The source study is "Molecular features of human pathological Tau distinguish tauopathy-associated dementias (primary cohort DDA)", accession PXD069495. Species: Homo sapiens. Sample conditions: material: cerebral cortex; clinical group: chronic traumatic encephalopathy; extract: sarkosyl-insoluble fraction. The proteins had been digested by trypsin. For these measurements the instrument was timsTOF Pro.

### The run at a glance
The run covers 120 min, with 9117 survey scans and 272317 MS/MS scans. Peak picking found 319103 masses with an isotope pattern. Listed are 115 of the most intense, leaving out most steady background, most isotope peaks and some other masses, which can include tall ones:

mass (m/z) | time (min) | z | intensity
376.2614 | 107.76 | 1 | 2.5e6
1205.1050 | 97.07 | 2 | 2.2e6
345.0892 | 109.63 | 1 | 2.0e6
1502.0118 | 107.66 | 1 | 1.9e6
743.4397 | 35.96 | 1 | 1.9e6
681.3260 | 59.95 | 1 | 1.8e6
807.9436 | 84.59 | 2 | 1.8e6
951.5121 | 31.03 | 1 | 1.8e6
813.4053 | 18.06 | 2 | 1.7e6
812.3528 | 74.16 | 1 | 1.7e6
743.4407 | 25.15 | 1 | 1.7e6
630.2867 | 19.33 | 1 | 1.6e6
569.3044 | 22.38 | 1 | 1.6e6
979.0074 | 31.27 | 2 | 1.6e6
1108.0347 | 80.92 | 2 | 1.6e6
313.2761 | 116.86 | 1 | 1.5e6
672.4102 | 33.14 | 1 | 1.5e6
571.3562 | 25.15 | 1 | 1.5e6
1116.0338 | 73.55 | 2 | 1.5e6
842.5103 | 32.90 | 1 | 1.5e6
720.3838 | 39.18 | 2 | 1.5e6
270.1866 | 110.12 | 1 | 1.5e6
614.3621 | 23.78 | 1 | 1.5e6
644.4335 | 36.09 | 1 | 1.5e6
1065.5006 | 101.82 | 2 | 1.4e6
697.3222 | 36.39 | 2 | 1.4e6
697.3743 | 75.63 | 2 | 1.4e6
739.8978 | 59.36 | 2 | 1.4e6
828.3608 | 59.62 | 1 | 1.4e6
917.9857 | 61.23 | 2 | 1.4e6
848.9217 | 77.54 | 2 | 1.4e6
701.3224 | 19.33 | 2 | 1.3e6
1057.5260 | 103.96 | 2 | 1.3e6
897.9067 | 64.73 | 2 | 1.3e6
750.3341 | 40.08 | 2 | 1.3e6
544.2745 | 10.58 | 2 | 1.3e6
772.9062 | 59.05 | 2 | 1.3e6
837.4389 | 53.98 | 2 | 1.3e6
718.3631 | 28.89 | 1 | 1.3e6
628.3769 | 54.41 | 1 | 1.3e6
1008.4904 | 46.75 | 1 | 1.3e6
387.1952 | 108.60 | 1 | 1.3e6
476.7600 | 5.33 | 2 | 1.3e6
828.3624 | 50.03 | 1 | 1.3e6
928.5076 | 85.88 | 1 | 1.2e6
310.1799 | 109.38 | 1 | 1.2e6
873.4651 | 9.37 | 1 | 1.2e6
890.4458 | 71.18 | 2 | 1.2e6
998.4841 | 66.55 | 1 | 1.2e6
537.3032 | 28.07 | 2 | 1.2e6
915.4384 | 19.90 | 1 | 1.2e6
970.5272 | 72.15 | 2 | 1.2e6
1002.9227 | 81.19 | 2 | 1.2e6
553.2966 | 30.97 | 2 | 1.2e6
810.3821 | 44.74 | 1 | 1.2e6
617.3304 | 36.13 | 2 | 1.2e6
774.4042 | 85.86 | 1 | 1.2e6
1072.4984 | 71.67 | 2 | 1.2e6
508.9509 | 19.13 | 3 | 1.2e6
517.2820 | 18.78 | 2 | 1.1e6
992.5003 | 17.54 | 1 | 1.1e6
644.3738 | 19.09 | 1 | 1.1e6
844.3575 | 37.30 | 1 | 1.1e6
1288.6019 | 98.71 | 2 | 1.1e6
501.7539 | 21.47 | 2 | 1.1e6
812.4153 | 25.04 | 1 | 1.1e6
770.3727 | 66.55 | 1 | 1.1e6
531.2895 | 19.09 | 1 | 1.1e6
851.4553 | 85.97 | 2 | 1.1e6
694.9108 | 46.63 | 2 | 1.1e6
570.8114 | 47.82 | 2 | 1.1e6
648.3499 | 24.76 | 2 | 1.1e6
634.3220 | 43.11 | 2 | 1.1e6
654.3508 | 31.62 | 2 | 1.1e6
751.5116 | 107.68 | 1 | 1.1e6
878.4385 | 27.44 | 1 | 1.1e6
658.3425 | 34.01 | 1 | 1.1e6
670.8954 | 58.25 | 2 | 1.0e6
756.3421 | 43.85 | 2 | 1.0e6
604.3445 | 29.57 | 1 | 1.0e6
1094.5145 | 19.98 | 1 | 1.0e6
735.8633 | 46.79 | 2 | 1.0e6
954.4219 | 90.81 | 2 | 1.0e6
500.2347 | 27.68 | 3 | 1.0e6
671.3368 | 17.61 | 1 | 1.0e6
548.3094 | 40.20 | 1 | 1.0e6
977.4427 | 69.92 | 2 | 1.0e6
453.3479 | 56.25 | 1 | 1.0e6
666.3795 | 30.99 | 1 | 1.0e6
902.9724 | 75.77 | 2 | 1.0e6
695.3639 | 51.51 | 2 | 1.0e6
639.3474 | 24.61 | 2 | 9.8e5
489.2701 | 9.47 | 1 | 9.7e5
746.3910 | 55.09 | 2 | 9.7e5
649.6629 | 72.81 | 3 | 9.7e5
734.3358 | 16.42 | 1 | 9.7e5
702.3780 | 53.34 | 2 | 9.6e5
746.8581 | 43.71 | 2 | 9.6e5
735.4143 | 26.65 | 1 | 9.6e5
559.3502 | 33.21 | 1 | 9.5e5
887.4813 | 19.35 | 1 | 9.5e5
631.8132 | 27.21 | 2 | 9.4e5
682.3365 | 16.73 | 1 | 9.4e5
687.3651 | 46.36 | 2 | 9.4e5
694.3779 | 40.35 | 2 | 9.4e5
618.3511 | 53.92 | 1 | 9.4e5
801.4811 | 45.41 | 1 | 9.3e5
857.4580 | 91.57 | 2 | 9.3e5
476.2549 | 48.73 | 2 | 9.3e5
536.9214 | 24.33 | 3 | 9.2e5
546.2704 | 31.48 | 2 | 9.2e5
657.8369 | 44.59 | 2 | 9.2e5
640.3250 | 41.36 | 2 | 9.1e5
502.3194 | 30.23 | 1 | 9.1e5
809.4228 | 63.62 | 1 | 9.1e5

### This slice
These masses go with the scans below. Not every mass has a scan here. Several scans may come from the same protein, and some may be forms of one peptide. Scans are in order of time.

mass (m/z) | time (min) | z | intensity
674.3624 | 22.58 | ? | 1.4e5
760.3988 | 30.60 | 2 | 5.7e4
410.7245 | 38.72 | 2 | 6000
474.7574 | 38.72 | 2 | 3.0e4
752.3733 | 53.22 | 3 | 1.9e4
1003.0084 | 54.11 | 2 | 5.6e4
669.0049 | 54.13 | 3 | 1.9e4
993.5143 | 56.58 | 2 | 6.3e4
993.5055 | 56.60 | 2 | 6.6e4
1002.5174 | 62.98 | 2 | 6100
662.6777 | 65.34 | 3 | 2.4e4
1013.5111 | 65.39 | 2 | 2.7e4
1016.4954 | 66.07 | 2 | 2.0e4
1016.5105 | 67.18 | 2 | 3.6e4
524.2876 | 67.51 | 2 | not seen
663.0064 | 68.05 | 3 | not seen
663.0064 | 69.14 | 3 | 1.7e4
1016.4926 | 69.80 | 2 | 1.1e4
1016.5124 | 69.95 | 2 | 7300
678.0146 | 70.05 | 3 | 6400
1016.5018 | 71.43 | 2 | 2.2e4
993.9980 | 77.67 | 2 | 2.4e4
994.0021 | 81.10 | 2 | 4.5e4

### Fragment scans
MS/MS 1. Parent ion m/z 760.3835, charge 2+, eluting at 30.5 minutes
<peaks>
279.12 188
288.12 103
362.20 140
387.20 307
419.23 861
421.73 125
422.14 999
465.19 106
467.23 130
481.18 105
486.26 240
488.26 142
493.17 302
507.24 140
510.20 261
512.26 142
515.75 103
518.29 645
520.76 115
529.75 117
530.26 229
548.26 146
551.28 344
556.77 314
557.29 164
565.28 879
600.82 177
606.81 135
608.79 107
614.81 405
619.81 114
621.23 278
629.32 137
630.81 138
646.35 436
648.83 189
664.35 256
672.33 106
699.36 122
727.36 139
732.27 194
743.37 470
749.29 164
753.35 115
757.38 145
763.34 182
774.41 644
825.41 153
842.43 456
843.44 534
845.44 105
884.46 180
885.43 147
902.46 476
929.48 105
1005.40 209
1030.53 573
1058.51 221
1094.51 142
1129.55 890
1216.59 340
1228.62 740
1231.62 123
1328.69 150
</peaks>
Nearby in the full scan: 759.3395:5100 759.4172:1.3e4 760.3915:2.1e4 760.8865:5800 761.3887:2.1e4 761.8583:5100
Interpretation: TKEQANAVSEAVVSS
Est. probability: 99%
Protein: Gamma-synuclein (SNCG, O76070)
Identified fragments: internal SEA at 288.12, b8++ at 421.73, b10-H2O++ at 520.76, b10++ at 529.75, b11-NH3++ at 556.77, b11++ at 565.28, b12++ at 614.81, b13++ at 664.35, b6 at 672.33, b14-NH3++ at 699.36, b7 at 743.37, b8-NH3 at 825.41, b8 at 842.43, b9 at 929.48, b10 at 1058.51, b11 at 1129.55, b12 at 1228.62

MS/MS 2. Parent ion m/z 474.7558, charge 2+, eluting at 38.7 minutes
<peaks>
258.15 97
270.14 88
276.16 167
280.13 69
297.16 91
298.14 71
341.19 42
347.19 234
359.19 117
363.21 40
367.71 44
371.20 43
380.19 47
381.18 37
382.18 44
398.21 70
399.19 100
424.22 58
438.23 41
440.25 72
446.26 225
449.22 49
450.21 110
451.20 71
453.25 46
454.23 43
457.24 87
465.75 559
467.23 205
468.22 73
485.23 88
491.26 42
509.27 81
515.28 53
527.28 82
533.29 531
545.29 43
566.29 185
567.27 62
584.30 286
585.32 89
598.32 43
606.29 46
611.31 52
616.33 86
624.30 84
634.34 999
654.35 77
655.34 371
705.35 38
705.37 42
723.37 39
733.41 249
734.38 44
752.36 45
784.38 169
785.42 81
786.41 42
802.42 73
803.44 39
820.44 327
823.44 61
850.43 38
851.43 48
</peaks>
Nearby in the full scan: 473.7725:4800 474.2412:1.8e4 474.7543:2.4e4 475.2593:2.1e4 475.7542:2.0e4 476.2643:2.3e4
Interpretation: QSVTSVAEK
Est. probability: 99%
Protein: Gamma-synuclein (SNCG, O76070)
Identified fragments: y2 at 276.16, b3-H2O at 297.16, b3-NH3 at 298.14, y3 at 347.19, internal TSVA at 359.19, b4-H2O at 398.21, b4-NH3 at 399.19, y4 at 446.26, prec-H2O++ at 465.75, b5-H2O at 485.23, y5-H2O at 515.28, y5 at 533.29, b6-H2O at 584.30, y6-H2O at 616.33, y6 at 634.34, b7-H2O at 655.34, y7 at 733.41, b8-H2O at 784.38, y8 at 820.44

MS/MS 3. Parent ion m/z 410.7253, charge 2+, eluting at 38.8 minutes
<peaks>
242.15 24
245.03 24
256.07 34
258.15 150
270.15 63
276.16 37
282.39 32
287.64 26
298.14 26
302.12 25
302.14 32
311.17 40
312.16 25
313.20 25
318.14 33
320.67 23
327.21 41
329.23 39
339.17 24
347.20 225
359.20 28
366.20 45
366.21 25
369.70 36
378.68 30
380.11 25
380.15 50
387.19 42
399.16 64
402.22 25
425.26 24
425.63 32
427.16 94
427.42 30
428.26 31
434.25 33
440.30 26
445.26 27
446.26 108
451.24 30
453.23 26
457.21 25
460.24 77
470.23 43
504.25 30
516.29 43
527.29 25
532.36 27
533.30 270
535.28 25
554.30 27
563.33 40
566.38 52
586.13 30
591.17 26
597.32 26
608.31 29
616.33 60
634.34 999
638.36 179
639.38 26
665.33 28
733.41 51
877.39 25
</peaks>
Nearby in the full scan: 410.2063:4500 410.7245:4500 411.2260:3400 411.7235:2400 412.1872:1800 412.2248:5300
Against scan 2, this peptide measures about 128.06 Da lighter. The two peak together, so the shorter may have broken off the longer in the ion source. Recurring here: that scan's y2, y3, y4, y5, y6 and y7.
Interpretation: SVTSVAEK
Est. probability: 99%
Protein: Gamma-synuclein (SNCG, O76070)
Identified fragments: y2-H2O at 258.15, b3-H2O at 270.15, y2 at 276.16, y3 at 347.20, internal SVAE at 387.19, y4-H2O at 428.26, y4 at 446.26, b6-H2O at 527.29, y5 at 533.30, y6-H2O at 616.33, y6 at 634.34, y7 at 733.41

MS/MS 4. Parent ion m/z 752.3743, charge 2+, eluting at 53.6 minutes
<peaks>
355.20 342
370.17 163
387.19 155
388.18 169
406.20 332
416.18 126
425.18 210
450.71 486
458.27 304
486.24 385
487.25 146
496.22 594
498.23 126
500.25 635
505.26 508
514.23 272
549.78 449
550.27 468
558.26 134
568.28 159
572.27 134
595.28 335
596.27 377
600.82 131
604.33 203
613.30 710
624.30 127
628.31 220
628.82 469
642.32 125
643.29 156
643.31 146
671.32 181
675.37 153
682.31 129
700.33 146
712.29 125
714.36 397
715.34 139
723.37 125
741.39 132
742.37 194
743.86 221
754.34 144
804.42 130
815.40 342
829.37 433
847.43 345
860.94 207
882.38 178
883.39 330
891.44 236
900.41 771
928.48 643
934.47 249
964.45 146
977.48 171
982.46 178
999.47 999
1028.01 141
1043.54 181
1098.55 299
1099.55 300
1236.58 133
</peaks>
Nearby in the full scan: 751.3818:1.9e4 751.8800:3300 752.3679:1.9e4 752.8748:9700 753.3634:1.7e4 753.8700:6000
Interpretation: EQANAVSEAVVSSVN
Est. probability: 99%
Protein: Gamma-synuclein (SNCG, O76070)
Identified fragments: internal AVSE at 387.19, y4-H2O at 388.18, y4 at 406.20, b4-H2O at 425.18, y5-H2O at 487.25, b5-H2O at 496.22, y5 at 505.26, b5 at 514.23, b6-H2O at 595.28, b6-NH3 at 596.27, y6 at 604.33, b6 at 613.30, y7 at 675.37, b7-H2O at 682.31, b7 at 700.33, prec-NH3++ at 743.86, y8 at 804.42, b8 at 829.37, b9-H2O at 882.38, b9-NH3 at 883.39, y9 at 891.44, b9 at 900.41, b10-NH3 at 982.46, b10 at 999.47, y11-H2O at 1043.54, b11 at 1098.55, b11 isotope at 1099.55

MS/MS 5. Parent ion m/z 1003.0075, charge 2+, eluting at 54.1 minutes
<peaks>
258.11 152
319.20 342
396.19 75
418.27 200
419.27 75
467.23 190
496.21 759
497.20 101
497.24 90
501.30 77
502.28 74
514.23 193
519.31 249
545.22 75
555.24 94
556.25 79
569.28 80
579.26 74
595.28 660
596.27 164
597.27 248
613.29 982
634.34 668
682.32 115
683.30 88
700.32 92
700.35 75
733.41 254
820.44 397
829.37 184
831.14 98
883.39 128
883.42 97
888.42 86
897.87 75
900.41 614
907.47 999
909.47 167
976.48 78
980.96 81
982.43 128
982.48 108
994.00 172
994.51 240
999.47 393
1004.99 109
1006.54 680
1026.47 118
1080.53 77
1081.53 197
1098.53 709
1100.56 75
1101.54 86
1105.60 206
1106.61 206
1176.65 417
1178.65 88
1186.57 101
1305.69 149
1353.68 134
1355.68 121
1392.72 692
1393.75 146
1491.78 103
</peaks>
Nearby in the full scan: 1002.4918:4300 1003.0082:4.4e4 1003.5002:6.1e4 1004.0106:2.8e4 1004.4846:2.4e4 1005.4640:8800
Against scan 4, the neutral mass is about 501.27 Da heavier. Shared peaks include that scan's b5, b6, b7, b8, b9, b10 and b11. Moved by the same mass: scan 4's y4 to 907.47 (y9 here), y5 to 1006.54 (y10 here), y6 to 1105.60 (y11 here), y7 to 1176.65 (y12 here), y8 to 1305.69 (y13 here).
Interpretation: EQANAVSEAVVSSVN(deam)TVATK
Est. probability: 90%
Could also be: QEANAVSEAVVSSVN(deam)TVATK, 5%
Protein: Gamma-synuclein (SNCG, O76070)
Identified fragments for the leading candidate: b2 at 258.11, y3 at 319.20, y4 at 418.27, b5-H2O at 496.21, b5-NH3 at 497.20, y5-H2O at 501.30, b5 at 514.23, y5 at 519.31, b6-H2O at 595.28, b6-NH3 at 596.27, b6 at 613.29, y6 at 634.34, b7-H2O at 682.32, b7-NH3 at 683.30, b7 at 700.32, y7 at 733.41, y8 at 820.44, b8 at 829.37, b9-NH3 at 883.39, b9 at 900.41, y9 at 907.47, b10-NH3 at 982.43, prec-H2O++ at 994.00, prec-NH3++ at 994.51, b10 at 999.47, y10 at 1006.54, b11-H2O at 1080.53, b11-NH3 at 1081.53, b11 at 1098.53, y11 at 1105.60, y11 isotope at 1106.61, y12 at 1176.65, y13 at 1305.69, b14-H2O at 1353.68, y14 at 1392.72, y15 at 1491.78

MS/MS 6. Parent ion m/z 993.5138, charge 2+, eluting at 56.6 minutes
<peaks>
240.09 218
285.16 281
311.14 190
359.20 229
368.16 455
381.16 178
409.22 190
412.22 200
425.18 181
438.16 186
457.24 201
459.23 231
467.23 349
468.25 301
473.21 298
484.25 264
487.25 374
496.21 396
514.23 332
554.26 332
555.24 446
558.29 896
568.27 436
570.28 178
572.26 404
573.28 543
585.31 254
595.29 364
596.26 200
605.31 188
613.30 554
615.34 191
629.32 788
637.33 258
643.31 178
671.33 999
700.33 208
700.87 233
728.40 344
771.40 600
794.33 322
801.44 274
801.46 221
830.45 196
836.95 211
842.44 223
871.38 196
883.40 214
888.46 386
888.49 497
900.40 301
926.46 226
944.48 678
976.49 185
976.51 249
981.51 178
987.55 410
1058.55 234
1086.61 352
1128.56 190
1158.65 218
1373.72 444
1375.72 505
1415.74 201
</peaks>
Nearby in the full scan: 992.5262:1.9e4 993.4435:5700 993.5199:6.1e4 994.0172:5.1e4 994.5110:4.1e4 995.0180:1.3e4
Interpretation: EQANAVSEAVVSSVNTVAT(-h2o)K
Est. probability: 20%
Could also be: EQANAVSEAVVSSVNT(-h2o)VATK, 15%
Protein: Gamma-synuclein (SNCG, O76070), if the peptide is right
Identified fragments for the leading candidate: b2-H2O at 240.09, b3-H2O at 311.14, b4-H2O at 425.18, b5-H2O at 496.21, b5 at 514.23, b6-H2O at 595.29, b6-NH3 at 596.26, b6 at 613.30, y6 at 615.34, b7 at 700.33, y15-NH3++ at 728.40, y8 at 801.44, b9-NH3 at 883.40, y9 at 888.49, b9 at 900.40, y10 at 987.55, y11 at 1086.61, y14 at 1373.72

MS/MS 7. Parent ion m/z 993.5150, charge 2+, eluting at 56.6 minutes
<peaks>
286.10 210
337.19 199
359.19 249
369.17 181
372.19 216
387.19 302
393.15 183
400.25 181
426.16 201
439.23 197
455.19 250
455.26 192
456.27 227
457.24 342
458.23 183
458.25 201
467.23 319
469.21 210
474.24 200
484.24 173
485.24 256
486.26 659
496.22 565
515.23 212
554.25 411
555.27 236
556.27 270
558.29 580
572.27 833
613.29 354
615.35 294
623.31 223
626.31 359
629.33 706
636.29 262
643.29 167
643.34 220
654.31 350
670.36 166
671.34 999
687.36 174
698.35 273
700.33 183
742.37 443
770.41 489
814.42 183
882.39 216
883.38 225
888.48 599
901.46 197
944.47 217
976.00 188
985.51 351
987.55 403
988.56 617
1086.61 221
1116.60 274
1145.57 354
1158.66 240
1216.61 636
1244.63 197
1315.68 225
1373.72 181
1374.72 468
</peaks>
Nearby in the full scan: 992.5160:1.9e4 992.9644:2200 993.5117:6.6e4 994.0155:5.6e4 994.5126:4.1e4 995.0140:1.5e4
Interpretation: unidentified

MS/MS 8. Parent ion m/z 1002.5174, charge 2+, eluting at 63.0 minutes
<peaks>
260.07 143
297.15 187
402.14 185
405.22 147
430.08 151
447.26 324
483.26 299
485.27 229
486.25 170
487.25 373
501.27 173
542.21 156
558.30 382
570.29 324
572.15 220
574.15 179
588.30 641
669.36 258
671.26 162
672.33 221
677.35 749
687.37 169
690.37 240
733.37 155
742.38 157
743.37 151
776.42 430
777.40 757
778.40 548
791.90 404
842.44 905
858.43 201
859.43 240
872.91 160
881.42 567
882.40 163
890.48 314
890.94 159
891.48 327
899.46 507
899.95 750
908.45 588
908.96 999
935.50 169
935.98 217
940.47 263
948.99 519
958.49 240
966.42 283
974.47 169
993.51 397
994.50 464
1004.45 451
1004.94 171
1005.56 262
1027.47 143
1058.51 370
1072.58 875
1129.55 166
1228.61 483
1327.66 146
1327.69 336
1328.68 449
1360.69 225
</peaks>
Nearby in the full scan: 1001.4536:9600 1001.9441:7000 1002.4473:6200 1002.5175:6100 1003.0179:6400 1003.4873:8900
Relative to scan 1, this peptide measures about 484.27 Da heavier. Recurring here: scan 1's b6, b7, b8, b10, b11 and b12.
Interpretation: TKEQANAVSEAVVSSVNTVA
Est. probability: 99%
Protein: Gamma-synuclein (SNCG, O76070)
Identified fragments: y5-H2O at 485.27, y5-NH3 at 486.25, b4 at 487.25, b5 at 558.30, b6 at 672.33, y7 at 677.35, b15-H2O++ at 742.38, b7 at 743.37, y8 at 776.42, b16-H2O++ at 791.90, b8 at 842.44, b18-H2O++ at 899.46, b18-NH3++ at 899.95, b18++ at 908.45, b18++ isotope at 908.96, b19-H2O++ at 948.99, prec-H2O++ at 993.51, b10 at 1058.51, b11 at 1129.55, b12 at 1228.61, b13 at 1327.69

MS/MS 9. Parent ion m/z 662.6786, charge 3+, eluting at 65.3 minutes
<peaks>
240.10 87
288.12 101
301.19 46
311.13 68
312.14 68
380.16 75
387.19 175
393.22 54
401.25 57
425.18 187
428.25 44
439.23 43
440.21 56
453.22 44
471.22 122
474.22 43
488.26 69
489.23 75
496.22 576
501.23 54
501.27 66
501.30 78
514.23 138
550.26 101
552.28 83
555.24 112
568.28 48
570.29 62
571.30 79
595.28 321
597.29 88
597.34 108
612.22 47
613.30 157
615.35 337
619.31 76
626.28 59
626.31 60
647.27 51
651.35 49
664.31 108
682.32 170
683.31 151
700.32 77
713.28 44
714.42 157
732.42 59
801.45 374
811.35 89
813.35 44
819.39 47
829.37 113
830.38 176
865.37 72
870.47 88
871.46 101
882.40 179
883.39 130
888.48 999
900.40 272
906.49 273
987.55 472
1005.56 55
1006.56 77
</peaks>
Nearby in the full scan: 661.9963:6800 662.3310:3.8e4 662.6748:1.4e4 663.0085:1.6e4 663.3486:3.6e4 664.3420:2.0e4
Interpretation: unknown

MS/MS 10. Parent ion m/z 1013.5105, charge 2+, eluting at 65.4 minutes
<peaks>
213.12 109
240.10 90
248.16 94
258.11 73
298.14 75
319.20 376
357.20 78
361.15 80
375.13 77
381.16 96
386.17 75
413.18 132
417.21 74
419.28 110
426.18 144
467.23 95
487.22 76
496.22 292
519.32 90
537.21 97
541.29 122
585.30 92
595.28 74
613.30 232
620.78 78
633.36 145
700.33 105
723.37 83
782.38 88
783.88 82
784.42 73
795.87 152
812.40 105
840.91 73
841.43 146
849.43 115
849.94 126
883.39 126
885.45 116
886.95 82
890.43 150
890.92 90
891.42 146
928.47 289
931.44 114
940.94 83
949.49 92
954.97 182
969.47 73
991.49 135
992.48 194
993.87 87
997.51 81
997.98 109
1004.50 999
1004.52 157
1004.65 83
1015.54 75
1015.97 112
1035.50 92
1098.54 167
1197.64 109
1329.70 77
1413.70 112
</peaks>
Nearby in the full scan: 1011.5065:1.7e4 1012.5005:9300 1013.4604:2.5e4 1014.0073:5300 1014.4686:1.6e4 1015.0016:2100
Interpretation: no peptide assigned

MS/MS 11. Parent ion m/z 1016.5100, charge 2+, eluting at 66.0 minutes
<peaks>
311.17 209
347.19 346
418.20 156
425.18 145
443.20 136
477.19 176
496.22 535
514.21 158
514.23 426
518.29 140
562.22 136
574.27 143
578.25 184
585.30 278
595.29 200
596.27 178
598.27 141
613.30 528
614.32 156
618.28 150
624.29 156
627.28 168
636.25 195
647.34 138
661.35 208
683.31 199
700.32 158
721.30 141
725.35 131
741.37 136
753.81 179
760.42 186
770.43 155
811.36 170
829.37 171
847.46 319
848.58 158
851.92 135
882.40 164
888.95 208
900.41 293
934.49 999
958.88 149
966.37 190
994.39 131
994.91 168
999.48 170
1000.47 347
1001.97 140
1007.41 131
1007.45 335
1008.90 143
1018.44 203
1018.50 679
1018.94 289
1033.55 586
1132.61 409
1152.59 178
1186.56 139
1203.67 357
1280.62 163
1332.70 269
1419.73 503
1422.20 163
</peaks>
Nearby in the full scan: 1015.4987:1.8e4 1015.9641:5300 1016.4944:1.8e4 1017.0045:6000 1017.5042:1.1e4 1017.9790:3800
Relative to scan 5, the neutral mass is about 27.00 Da heavier. The peaks in common include that scan's b5, b6, b7, b8, b9 and b10. Shifted by that mass: that scan's y6 to 661.35, y7 to 760.42, y8 to 847.46, y9 to 934.49, y10 to 1033.55.
Interpretation: EQANAVSEAVVSSVNTVAT(fo)K
Est. probability: 80%
Could also be: EQANAVSEAVVSSVNT(fo)VATK, 5%
Protein: Gamma-synuclein (SNCG, O76070)
Identified fragments for the leading candidate: y3 at 347.19, b4-H2O at 425.18, b4 at 443.20, b5-H2O at 496.22, b5 at 514.23, a6 at 585.30, b6-H2O at 595.29, b6-NH3 at 596.27, b6 at 613.30, y6 at 661.35, b7 at 700.32, y7 at 760.42, b8-H2O at 811.36, b8 at 829.37, y8 at 847.46, b9-H2O at 882.40, b9 at 900.41, y9 at 934.49, b10 at 999.48, y10 at 1033.55, y11 at 1132.61, y12 at 1203.67, y13 at 1332.70, y14 at 1419.73

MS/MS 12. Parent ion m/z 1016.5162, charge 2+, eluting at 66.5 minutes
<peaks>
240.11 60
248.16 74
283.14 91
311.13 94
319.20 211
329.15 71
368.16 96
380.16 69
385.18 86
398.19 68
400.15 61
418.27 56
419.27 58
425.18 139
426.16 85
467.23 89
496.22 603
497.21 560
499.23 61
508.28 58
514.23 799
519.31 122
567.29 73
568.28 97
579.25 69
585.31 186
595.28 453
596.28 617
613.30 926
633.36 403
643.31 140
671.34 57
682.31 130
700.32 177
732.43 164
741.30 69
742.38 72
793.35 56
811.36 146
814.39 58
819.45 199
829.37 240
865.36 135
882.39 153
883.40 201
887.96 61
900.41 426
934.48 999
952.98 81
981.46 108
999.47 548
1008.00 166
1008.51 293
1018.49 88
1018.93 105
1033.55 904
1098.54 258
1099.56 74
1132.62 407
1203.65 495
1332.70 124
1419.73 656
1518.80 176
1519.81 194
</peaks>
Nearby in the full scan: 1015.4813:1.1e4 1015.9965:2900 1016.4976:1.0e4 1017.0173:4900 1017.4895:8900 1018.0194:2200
Against scan 5, the neutral mass is about 27.02 Da heavier. Shared peaks include scan 5's b7, b8, b9, b10, b11, y3, y4 and y5. Moved by the same mass: scan 5's y9 to 934.48, y10 to 1033.55, y11 to 1132.62, y12 to 1203.65, y13 to 1332.70.
Interpretation: EQANAVSEAVVS(fo)SVNTVATK
Est. probability: 85%
Protein: Gamma-synuclein (SNCG, O76070)
Identified fragments: y2 at 248.16, b3-H2O at 311.13, y3 at 319.20, b3 at 329.15, internal QANA at 385.18, y4 at 418.27, b4-H2O at 425.18, b4-NH3 at 426.16, b5-H2O at 496.22, y10-H2O++ at 508.28, b5 at 514.23, y5 at 519.31, b6-H2O at 595.28, b6-NH3 at 596.28, b6 at 613.30, y6 at 633.36, b7-H2O at 682.31, b7 at 700.32, y7 at 732.43, b8-H2O at 811.36, y8 at 819.45, b8 at 829.37, b9-H2O at 882.39, b9-NH3 at 883.40, y18++ at 887.96, b9 at 900.41, y9 at 934.48, b10-H2O at 981.46, b10 at 999.47, prec-NH3++ at 1008.00, prec-NH3++ isotope at 1008.51, y10 at 1033.55, b11 at 1098.54, y11 at 1132.62, y12 at 1203.65, y13 at 1332.70, y14 at 1419.73, y15 at 1518.80, y15 isotope at 1519.81

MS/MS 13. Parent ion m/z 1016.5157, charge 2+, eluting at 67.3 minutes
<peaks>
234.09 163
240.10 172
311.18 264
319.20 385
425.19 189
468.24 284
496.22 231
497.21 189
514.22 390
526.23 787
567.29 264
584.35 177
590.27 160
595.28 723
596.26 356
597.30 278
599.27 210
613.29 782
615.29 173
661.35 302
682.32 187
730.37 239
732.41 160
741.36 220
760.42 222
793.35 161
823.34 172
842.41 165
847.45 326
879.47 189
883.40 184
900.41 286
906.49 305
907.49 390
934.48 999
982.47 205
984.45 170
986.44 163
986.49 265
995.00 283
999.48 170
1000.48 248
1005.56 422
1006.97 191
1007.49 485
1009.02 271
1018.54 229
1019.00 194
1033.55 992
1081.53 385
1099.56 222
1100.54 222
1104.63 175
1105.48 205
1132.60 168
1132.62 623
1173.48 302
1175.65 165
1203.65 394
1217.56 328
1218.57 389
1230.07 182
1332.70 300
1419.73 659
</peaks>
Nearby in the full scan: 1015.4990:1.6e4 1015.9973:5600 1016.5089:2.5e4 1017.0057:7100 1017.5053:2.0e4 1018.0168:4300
The same precursor as scan 12. A modification may sit on another residue here, which would move the fragments between the two sites. Shared peaks include that scan's b10, y3, y9, y10, y11, y12, y13 and y14.
Interpretation: EQANAVSEAVVSSVNT(fo)VATK
Est. probability: 85%
Protein: Gamma-synuclein (SNCG, O76070)
Identified fragments: b2-H2O at 240.10, y3 at 319.20, b5-H2O at 496.22, b5 at 514.22, b6-H2O at 595.28, b6-NH3 at 596.26, b6 at 613.29, y6 at 661.35, b7-H2O at 682.32, y7 at 760.42, y8 at 847.45, b9 at 900.41, y9 at 934.48, b10 at 999.48, prec-H2O++ at 1007.49, y10 at 1033.55, b11-NH3 at 1081.53, y11 at 1132.62, y12 at 1203.65, y13 at 1332.70, y14 at 1419.73

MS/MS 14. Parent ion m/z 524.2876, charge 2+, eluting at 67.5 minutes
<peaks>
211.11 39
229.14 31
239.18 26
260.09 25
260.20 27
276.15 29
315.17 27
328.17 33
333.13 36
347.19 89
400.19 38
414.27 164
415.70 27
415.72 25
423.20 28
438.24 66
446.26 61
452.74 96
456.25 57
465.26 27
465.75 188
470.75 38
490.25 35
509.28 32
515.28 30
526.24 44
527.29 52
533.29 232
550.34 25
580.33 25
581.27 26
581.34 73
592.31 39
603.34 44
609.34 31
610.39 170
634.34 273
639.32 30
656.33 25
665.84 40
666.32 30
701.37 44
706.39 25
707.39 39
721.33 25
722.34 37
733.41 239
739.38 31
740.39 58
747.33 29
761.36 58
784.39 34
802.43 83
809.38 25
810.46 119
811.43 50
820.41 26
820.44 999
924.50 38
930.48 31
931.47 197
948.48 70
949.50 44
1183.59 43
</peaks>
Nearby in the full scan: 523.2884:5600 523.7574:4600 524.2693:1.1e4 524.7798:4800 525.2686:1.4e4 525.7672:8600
Against scan 2, the neutral mass is about 99.06 Da heavier. Shared peaks include that scan's y2, y3, y4, y5, y6, y7 and y8.
Interpretation: VQSVTSVAEK
Est. probability: 99%
Protein: Gamma-synuclein (SNCG, O76070)
Identified fragments: b2-NH3 at 211.11, y2 at 276.15, b3 at 315.17, y3 at 347.19, y4 at 446.26, y9-H2O++ at 465.75, b5 at 515.28, y5 at 533.29, y6 at 634.34, b7 at 701.37, y7 at 733.41, y8-H2O at 802.43, y8 at 820.44, y9-H2O at 930.48, y9-NH3 at 931.47, y9 at 948.48

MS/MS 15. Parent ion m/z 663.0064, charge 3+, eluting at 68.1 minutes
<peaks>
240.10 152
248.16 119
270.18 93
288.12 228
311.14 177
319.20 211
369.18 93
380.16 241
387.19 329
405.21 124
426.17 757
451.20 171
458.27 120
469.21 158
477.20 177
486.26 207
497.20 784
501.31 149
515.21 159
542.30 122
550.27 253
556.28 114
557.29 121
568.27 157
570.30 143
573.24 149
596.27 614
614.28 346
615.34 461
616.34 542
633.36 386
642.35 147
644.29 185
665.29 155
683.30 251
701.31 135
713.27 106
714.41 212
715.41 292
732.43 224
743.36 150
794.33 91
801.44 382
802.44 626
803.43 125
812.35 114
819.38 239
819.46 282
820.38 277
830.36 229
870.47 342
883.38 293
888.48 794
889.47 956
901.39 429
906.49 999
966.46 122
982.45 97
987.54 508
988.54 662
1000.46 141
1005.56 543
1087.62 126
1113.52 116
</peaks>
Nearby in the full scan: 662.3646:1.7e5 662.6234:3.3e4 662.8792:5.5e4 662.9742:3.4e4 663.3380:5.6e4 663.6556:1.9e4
Against scan 12, this peptide measures about 45.02 Da lighter. Recurring here: that scan's y2, y3, y6, y7 and y8.
Interpretation: EQAN(-nh3)AVSEAVVSSVNTVATK
Est. probability: 70%
Protein: Gamma-synuclein (SNCG, O76070), if the peptide is right
Identified fragments: b2-H2O at 240.10, y2 at 248.16, internal AVV at 270.18, internal SEA at 288.12, b3-H2O at 311.14, y3 at 319.20, internal AVSE at 387.19, b4 at 426.17, b5 at 497.20, y5-H2O at 501.31, a6 at 568.27, b6 at 596.27, y6-H2O at 615.34, y6 at 633.36, b7-H2O at 665.29, b7 at 683.30, y7-H2O at 714.41, y7-NH3 at 715.41, y7 at 732.43, b8-H2O at 794.33, y8-H2O at 801.44, y8-NH3 at 802.44, b8 at 812.35, y8 at 819.46, b9 at 883.38, y9-H2O at 888.48, y9-NH3 at 889.47, y9 at 906.49, b10 at 982.45, y10-H2O at 987.54, y10-NH3 at 988.54, y10 at 1005.56

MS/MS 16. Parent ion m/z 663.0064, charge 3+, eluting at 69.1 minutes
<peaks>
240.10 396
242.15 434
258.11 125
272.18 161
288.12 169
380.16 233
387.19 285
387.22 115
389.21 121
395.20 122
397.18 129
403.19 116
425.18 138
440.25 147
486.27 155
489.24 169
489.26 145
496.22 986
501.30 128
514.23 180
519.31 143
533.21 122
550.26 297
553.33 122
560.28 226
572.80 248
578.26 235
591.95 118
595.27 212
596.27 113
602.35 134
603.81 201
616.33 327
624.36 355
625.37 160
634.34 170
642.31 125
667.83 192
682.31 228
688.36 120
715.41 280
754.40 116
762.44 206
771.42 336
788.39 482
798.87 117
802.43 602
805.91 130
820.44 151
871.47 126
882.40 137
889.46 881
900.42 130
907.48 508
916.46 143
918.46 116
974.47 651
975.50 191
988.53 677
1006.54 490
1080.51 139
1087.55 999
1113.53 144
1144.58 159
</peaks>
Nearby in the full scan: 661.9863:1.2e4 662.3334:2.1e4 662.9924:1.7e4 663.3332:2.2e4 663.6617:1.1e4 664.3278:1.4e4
Interpretation: EQANAVSEAVVSSVN(-nh3)TVATK
Est. probability: 40%
Protein: Gamma-synuclein (SNCG, O76070), if the peptide is right
Identified fragments: b2-H2O at 240.10, b2 at 258.11, internal SEA at 288.12, b4-H2O at 425.18, y10-NH3++ at 486.27, b5-H2O at 496.22, y5-H2O at 501.30, b5 at 514.23, y5 at 519.31, b6-H2O at 595.27, b6-NH3 at 596.27, y6 at 616.33, b7-H2O at 682.31, y7 at 715.41, y8 at 802.43, b9-H2O at 882.40, y9 at 889.46, b9 at 900.42, y10 at 988.53

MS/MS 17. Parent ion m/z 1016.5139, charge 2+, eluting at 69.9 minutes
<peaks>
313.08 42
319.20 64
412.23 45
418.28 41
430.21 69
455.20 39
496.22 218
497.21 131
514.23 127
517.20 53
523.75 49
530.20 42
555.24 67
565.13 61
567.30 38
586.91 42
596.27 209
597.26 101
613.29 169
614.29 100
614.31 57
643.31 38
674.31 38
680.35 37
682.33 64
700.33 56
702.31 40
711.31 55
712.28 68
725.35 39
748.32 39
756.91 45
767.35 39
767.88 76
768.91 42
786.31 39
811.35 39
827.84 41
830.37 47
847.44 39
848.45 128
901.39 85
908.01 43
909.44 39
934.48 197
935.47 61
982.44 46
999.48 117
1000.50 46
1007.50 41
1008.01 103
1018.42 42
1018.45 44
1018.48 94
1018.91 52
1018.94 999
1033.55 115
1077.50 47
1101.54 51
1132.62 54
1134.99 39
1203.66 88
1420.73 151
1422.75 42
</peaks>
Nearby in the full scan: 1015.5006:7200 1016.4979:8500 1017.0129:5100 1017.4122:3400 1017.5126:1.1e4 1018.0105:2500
Interpretation: EQANAVSEAVVSS(fo)VNTVATK
Est. probability: 20%
Could also be: EQANAVSEAVVSSVNT(fo)VATK, 10%; EQANAVSEAVVSSVNTVATK(fo), 5%
Protein: Gamma-synuclein (SNCG, O76070), if the peptide is right
Identified fragments for the leading candidate: y3 at 319.20, b5-H2O at 496.22, b5 at 514.23, b6-NH3 at 596.27, b6 at 613.29, b7-H2O at 682.33, b7 at 700.33, b8-H2O at 811.35, y8 at 847.44, y9 at 934.48, b10-NH3 at 982.44, b10 at 999.48, prec-H2O++ at 1007.50, prec-NH3++ at 1008.01, y10 at 1033.55, y11 at 1132.62, y12 at 1203.66

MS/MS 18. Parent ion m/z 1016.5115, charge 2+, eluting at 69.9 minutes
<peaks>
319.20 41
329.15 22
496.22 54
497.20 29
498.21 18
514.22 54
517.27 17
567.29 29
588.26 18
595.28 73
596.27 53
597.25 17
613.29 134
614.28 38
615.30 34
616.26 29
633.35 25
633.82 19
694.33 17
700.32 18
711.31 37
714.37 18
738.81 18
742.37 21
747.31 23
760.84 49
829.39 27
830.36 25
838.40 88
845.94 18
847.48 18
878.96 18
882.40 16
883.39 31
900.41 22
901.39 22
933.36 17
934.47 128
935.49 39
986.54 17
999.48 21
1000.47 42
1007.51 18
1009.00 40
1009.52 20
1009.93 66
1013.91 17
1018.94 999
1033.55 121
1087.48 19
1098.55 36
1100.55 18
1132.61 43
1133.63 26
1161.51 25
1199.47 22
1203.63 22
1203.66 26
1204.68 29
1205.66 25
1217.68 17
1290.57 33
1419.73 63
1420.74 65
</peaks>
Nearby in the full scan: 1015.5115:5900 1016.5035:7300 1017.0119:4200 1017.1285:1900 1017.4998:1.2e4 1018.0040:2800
Interpretation: EQANAVSEAVVS(fo)SVNTVATK
Est. probability: 45%
Could also be: EQANAVSEAVVSS(fo)VNTVATK, 45%
Protein: Gamma-synuclein (SNCG, O76070)
Identified fragments for the leading candidate: y3 at 319.20, b3 at 329.15, b5-H2O at 496.22, b5-NH3 at 497.20, b5 at 514.22, y10++ at 517.27, b6-H2O at 595.28, b6-NH3 at 596.27, b6 at 613.29, y6 at 633.35, b7 at 700.32, y18-H2O++ at 878.96, b9-H2O at 882.40, b9-NH3 at 883.39, b9 at 900.41, y9 at 934.47, b10 at 999.48, prec-H2O++ at 1007.51, y10 at 1033.55, b11 at 1098.55, y11 at 1132.61, y12 at 1203.66, y14 at 1419.73, y14 isotope at 1420.74

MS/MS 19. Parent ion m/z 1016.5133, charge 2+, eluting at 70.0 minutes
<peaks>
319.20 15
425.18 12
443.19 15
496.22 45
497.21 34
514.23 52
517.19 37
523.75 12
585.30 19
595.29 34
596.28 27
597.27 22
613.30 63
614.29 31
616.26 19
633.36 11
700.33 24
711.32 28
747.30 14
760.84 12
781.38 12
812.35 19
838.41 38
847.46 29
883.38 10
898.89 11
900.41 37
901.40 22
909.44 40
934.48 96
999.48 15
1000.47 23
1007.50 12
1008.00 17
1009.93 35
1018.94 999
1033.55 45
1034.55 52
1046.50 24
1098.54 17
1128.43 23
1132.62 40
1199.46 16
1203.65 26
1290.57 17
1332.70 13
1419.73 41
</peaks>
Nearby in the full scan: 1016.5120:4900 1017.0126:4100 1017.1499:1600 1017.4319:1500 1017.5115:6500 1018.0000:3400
The same precursor as scan 13, but 3 min later. A modification may sit on another residue here, which would move the fragments between the two sites. Shared peaks include that scan's y3, y8, y9, y10, y11, y12, y13 and y14.
Interpretation: EQANAVSEAVVSS(fo)VNTVATK
Est. probability: 80%
Could also be: EQANAVSEAVVS(fo)SVNTVATK, 5%
Protein: Gamma-synuclein (SNCG, O76070)
Identified fragments for the leading candidate: y3 at 319.20, b4-H2O at 425.18, b4 at 443.19, b5-H2O at 496.22, b5-NH3 at 497.21, b5 at 514.23, a6 at 585.30, b6-H2O at 595.29, b6-NH3 at 596.28, b6 at 613.30, y6 at 633.36, b7 at 700.33, b8-NH3 at 812.35, y8 at 847.46, b9-NH3 at 883.38, b9 at 900.41, y9 at 934.48, b10 at 999.48, prec-H2O++ at 1007.50, prec-NH3++ at 1008.00, y10 at 1033.55, y10 isotope at 1034.55, b11 at 1098.54, y11 at 1132.62, y12 at 1203.65, y13 at 1332.70, y14 at 1419.73

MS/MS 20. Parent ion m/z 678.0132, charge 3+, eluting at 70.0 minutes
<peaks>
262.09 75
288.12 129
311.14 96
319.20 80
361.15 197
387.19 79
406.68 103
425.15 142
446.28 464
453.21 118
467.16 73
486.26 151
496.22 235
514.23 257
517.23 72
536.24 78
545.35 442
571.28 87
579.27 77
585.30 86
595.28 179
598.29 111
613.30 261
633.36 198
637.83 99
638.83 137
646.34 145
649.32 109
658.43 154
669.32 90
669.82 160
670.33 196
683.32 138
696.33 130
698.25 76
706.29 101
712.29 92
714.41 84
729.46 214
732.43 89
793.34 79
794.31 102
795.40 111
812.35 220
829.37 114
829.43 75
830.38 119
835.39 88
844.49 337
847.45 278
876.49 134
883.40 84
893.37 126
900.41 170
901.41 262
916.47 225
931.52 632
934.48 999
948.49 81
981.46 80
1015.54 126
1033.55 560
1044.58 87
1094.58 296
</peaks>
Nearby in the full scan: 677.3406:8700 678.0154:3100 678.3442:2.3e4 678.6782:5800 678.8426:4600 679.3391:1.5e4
The same neutral mass as scan 12, at another charge, but 3 min later. A modification may sit on another residue here, which would move the fragments between the two sites. Recurring here: scan 12's b6, b8, b9, y3, y6, y7, y9 and y10.
Interpretation: EQANAVSEAVVSS(fo)VNTVATK
Est. probability: 90%
Protein: Gamma-synuclein (SNCG, O76070)
Identified fragments: internal SEA at 288.12, b3-H2O at 311.14, y3 at 319.20, internal AVSE at 387.19, b5-H2O at 496.22, b5 at 514.23, a6 at 585.30, b6-H2O at 595.28, b6 at 613.30, y6 at 633.36, y7-H2O at 714.41, y7 at 732.43, b8-NH3 at 812.35, b8 at 829.37, y8-H2O at 829.43, b8 isotope at 830.38, y8 at 847.45, b9 at 900.41, y9-H2O at 916.47, y9 at 934.48, b10-H2O at 981.46, y10-H2O at 1015.54, y10 at 1033.55

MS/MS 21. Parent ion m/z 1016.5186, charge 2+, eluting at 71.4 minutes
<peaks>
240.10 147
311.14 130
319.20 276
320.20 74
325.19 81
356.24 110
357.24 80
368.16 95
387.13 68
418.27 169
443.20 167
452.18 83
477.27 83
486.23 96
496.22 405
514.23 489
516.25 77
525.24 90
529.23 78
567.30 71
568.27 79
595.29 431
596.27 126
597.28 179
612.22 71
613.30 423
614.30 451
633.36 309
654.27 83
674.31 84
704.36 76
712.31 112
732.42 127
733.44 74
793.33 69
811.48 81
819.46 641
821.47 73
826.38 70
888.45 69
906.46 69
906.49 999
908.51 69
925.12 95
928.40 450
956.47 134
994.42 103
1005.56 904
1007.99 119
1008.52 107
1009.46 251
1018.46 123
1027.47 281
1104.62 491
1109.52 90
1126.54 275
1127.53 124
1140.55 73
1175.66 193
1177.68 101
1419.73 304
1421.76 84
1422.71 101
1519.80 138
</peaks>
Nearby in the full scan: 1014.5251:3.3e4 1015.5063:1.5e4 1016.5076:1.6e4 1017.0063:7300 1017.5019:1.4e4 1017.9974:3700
Same precursor as scan 12, but 5 min later. A modification may sit on another residue here, which would move the fragments between the two sites. The peaks in common include scan 12's b5, b6, y3, y4, y6, y7, y8 and y14.
Interpretation: EQANAVS(fo)EAVVSSVNTVATK
Est. probability: 90%
Protein: Gamma-synuclein (SNCG, O76070)
Identified fragments: b2-H2O at 240.10, b3-H2O at 311.14, y3 at 319.20, y4 at 418.27, a5 at 486.23, b5-H2O at 496.22, b5 at 514.23, b6-H2O at 595.29, b6-NH3 at 596.27, b6 at 613.30, y6 at 633.36, y7 at 732.42, y8 at 819.46, y9 at 906.49, b9 at 928.40, y10 at 1005.56, prec-NH3++ at 1007.99, b10-H2O at 1009.46, b10 at 1027.47, y11 at 1104.62, b11-NH3 at 1109.52, b11 at 1126.54, y12 at 1175.66, y14 at 1419.73

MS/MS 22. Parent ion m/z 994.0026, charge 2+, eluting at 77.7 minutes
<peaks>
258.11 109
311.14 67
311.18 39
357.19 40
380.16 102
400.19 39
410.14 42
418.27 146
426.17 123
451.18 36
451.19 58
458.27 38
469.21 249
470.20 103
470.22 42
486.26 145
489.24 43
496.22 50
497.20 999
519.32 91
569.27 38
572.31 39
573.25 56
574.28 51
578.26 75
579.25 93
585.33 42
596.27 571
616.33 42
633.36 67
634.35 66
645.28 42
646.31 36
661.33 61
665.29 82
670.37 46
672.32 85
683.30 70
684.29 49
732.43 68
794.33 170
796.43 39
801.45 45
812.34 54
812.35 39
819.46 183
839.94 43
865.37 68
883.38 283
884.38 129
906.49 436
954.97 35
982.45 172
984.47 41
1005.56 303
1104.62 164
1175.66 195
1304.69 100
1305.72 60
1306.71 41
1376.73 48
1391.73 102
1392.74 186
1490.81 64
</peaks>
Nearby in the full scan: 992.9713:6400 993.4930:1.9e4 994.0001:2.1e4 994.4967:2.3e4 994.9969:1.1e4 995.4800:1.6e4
Against scan 5, this peptide measures about 18.01 Da lighter. Shared peaks include scan 5's b2, y4 and y5.
Interpretation: EQAN(-nh3)AVSEAVVSSVNTVATK
Est. probability: 75%
Protein: Gamma-synuclein (SNCG, O76070), if the peptide is right
Identified fragments: b2 at 258.11, b3-H2O at 311.14, y4 at 418.27, b4 at 426.17, a5 at 469.21, b5 at 497.20, y5 at 519.32, b6-H2O at 578.26, b6-NH3 at 579.25, b6 at 596.27, y6-NH3 at 616.33, y6 at 633.36, b7-H2O at 665.29, b7 at 683.30, y7 at 732.43, b8-H2O at 794.33, y8-H2O at 801.45, b8 at 812.34, y8 at 819.46, b9-H2O at 865.37, b9 at 883.38, y9 at 906.49, b10 at 982.45, y10 at 1005.56, y11 at 1104.62, y12 at 1175.66, y13 at 1304.69, y14 at 1391.73, y15 at 1490.81

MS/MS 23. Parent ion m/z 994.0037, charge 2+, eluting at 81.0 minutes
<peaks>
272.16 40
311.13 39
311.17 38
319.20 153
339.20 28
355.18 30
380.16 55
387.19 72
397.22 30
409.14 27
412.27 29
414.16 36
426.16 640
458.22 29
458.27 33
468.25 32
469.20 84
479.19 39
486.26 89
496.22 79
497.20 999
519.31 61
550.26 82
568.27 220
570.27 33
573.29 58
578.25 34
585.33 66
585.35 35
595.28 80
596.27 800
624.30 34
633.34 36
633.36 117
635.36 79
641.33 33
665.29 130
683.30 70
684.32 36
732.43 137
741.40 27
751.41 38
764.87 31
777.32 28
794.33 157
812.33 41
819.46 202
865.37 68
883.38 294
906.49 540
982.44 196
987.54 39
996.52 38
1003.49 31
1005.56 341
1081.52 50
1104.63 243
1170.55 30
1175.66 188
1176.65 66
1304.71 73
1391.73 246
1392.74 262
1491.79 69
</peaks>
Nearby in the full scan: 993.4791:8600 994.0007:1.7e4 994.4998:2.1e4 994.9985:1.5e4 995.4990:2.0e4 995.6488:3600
Against scan 20, the neutral mass is about 45.02 Da lighter. Recurring here: that scan's y3, y6 and y7.
Interpretation: EQAN(-nh3)AVSEAVVSSVNTVATK
Est. probability: 60%
Could also be: EQ(-nh3)ANAVSEAVVSSVNTVATK, 10%
Protein: Gamma-synuclein (SNCG, O76070), if the peptide is right
Identified fragments for the leading candidate: internal TVA at 272.16, b3-H2O at 311.13, y3 at 319.20, b4 at 426.16, a5 at 469.20, b5-H2O at 479.19, b5 at 497.20, y5 at 519.31, a6 at 568.27, b6-H2O at 578.25, b6 at 596.27, y6 at 633.36, b7-H2O at 665.29, b7 at 683.30, y7 at 732.43, b8-H2O at 794.33, y8 at 819.46, b9-H2O at 865.37, b9 at 883.38, y9 at 906.49, b10 at 982.44, y10-H2O at 987.54, y10 at 1005.56, b11 at 1081.52, y11 at 1104.63, y12 at 1175.66, y13 at 1304.71, y14 at 1391.73, y14 isotope at 1392.74

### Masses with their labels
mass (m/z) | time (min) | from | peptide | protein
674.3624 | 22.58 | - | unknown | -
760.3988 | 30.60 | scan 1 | TKEQANAVSEAVVSS | SNCG
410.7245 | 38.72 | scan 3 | SVTSVAEK | SNCG
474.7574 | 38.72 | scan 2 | QSVTSVAEK | SNCG
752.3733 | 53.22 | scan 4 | EQANAVSEAVVSSVN | SNCG
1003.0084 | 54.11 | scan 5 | EQANAVSEAVVSSVN(deam)TVATK | SNCG
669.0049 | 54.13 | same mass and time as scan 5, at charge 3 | EQANAVSEAVVSSVN(deam)TVATK | SNCG
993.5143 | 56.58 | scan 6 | EQANAVSEAVVSSVNTVAT(-h2o)K (only a guess) | SNCG, if the peptide is right
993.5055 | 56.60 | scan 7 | unknown | -
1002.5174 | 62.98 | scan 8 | TKEQANAVSEAVVSSVNTVA | SNCG
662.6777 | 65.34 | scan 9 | unknown | -
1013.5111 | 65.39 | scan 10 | unknown | -
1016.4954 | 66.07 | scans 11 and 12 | EQANAVSEAVVS(fo)SVNTVATK | SNCG
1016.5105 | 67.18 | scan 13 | EQANAVSEAVVSSVNT(fo)VATK | SNCG
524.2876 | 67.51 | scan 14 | VQSVTSVAEK | SNCG
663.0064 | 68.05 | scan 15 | EQAN(-nh3)AVSEAVVSSVNTVATK (uncertain) | SNCG, if the peptide is right
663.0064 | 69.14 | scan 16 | EQANAVSEAVVSSVN(-nh3)TVATK (only a guess) | SNCG, if the peptide is right
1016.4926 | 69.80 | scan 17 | EQANAVSEAVVSS(fo)VNTVATK (only a guess) | SNCG, if the peptide is right
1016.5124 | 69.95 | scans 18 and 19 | EQANAVSEAVVSS(fo)VNTVATK (site uncertain) | SNCG
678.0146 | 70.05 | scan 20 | EQANAVSEAVVSS(fo)VNTVATK | SNCG
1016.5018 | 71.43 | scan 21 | EQANAVS(fo)EAVVSSVNTVATK | SNCG
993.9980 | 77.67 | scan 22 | EQAN(-nh3)AVSEAVVSSVNTVATK (uncertain) | SNCG, if the peptide is right
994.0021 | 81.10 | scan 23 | EQAN(-nh3)AVSEAVVSSVNTVATK (uncertain) | SNCG, if the peptide is right

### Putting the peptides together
- Scans 1, 2, 3, 4, 5, 8, 11, 12, 13, 14, 18, 19, 20 and 21: 7 peptides of Gamma-synuclein (SNCG, O76070). These scans cover residues 49-80 of its 127 residues. Scans 6, 15, 16, 17, 22 and 23 may belong here too.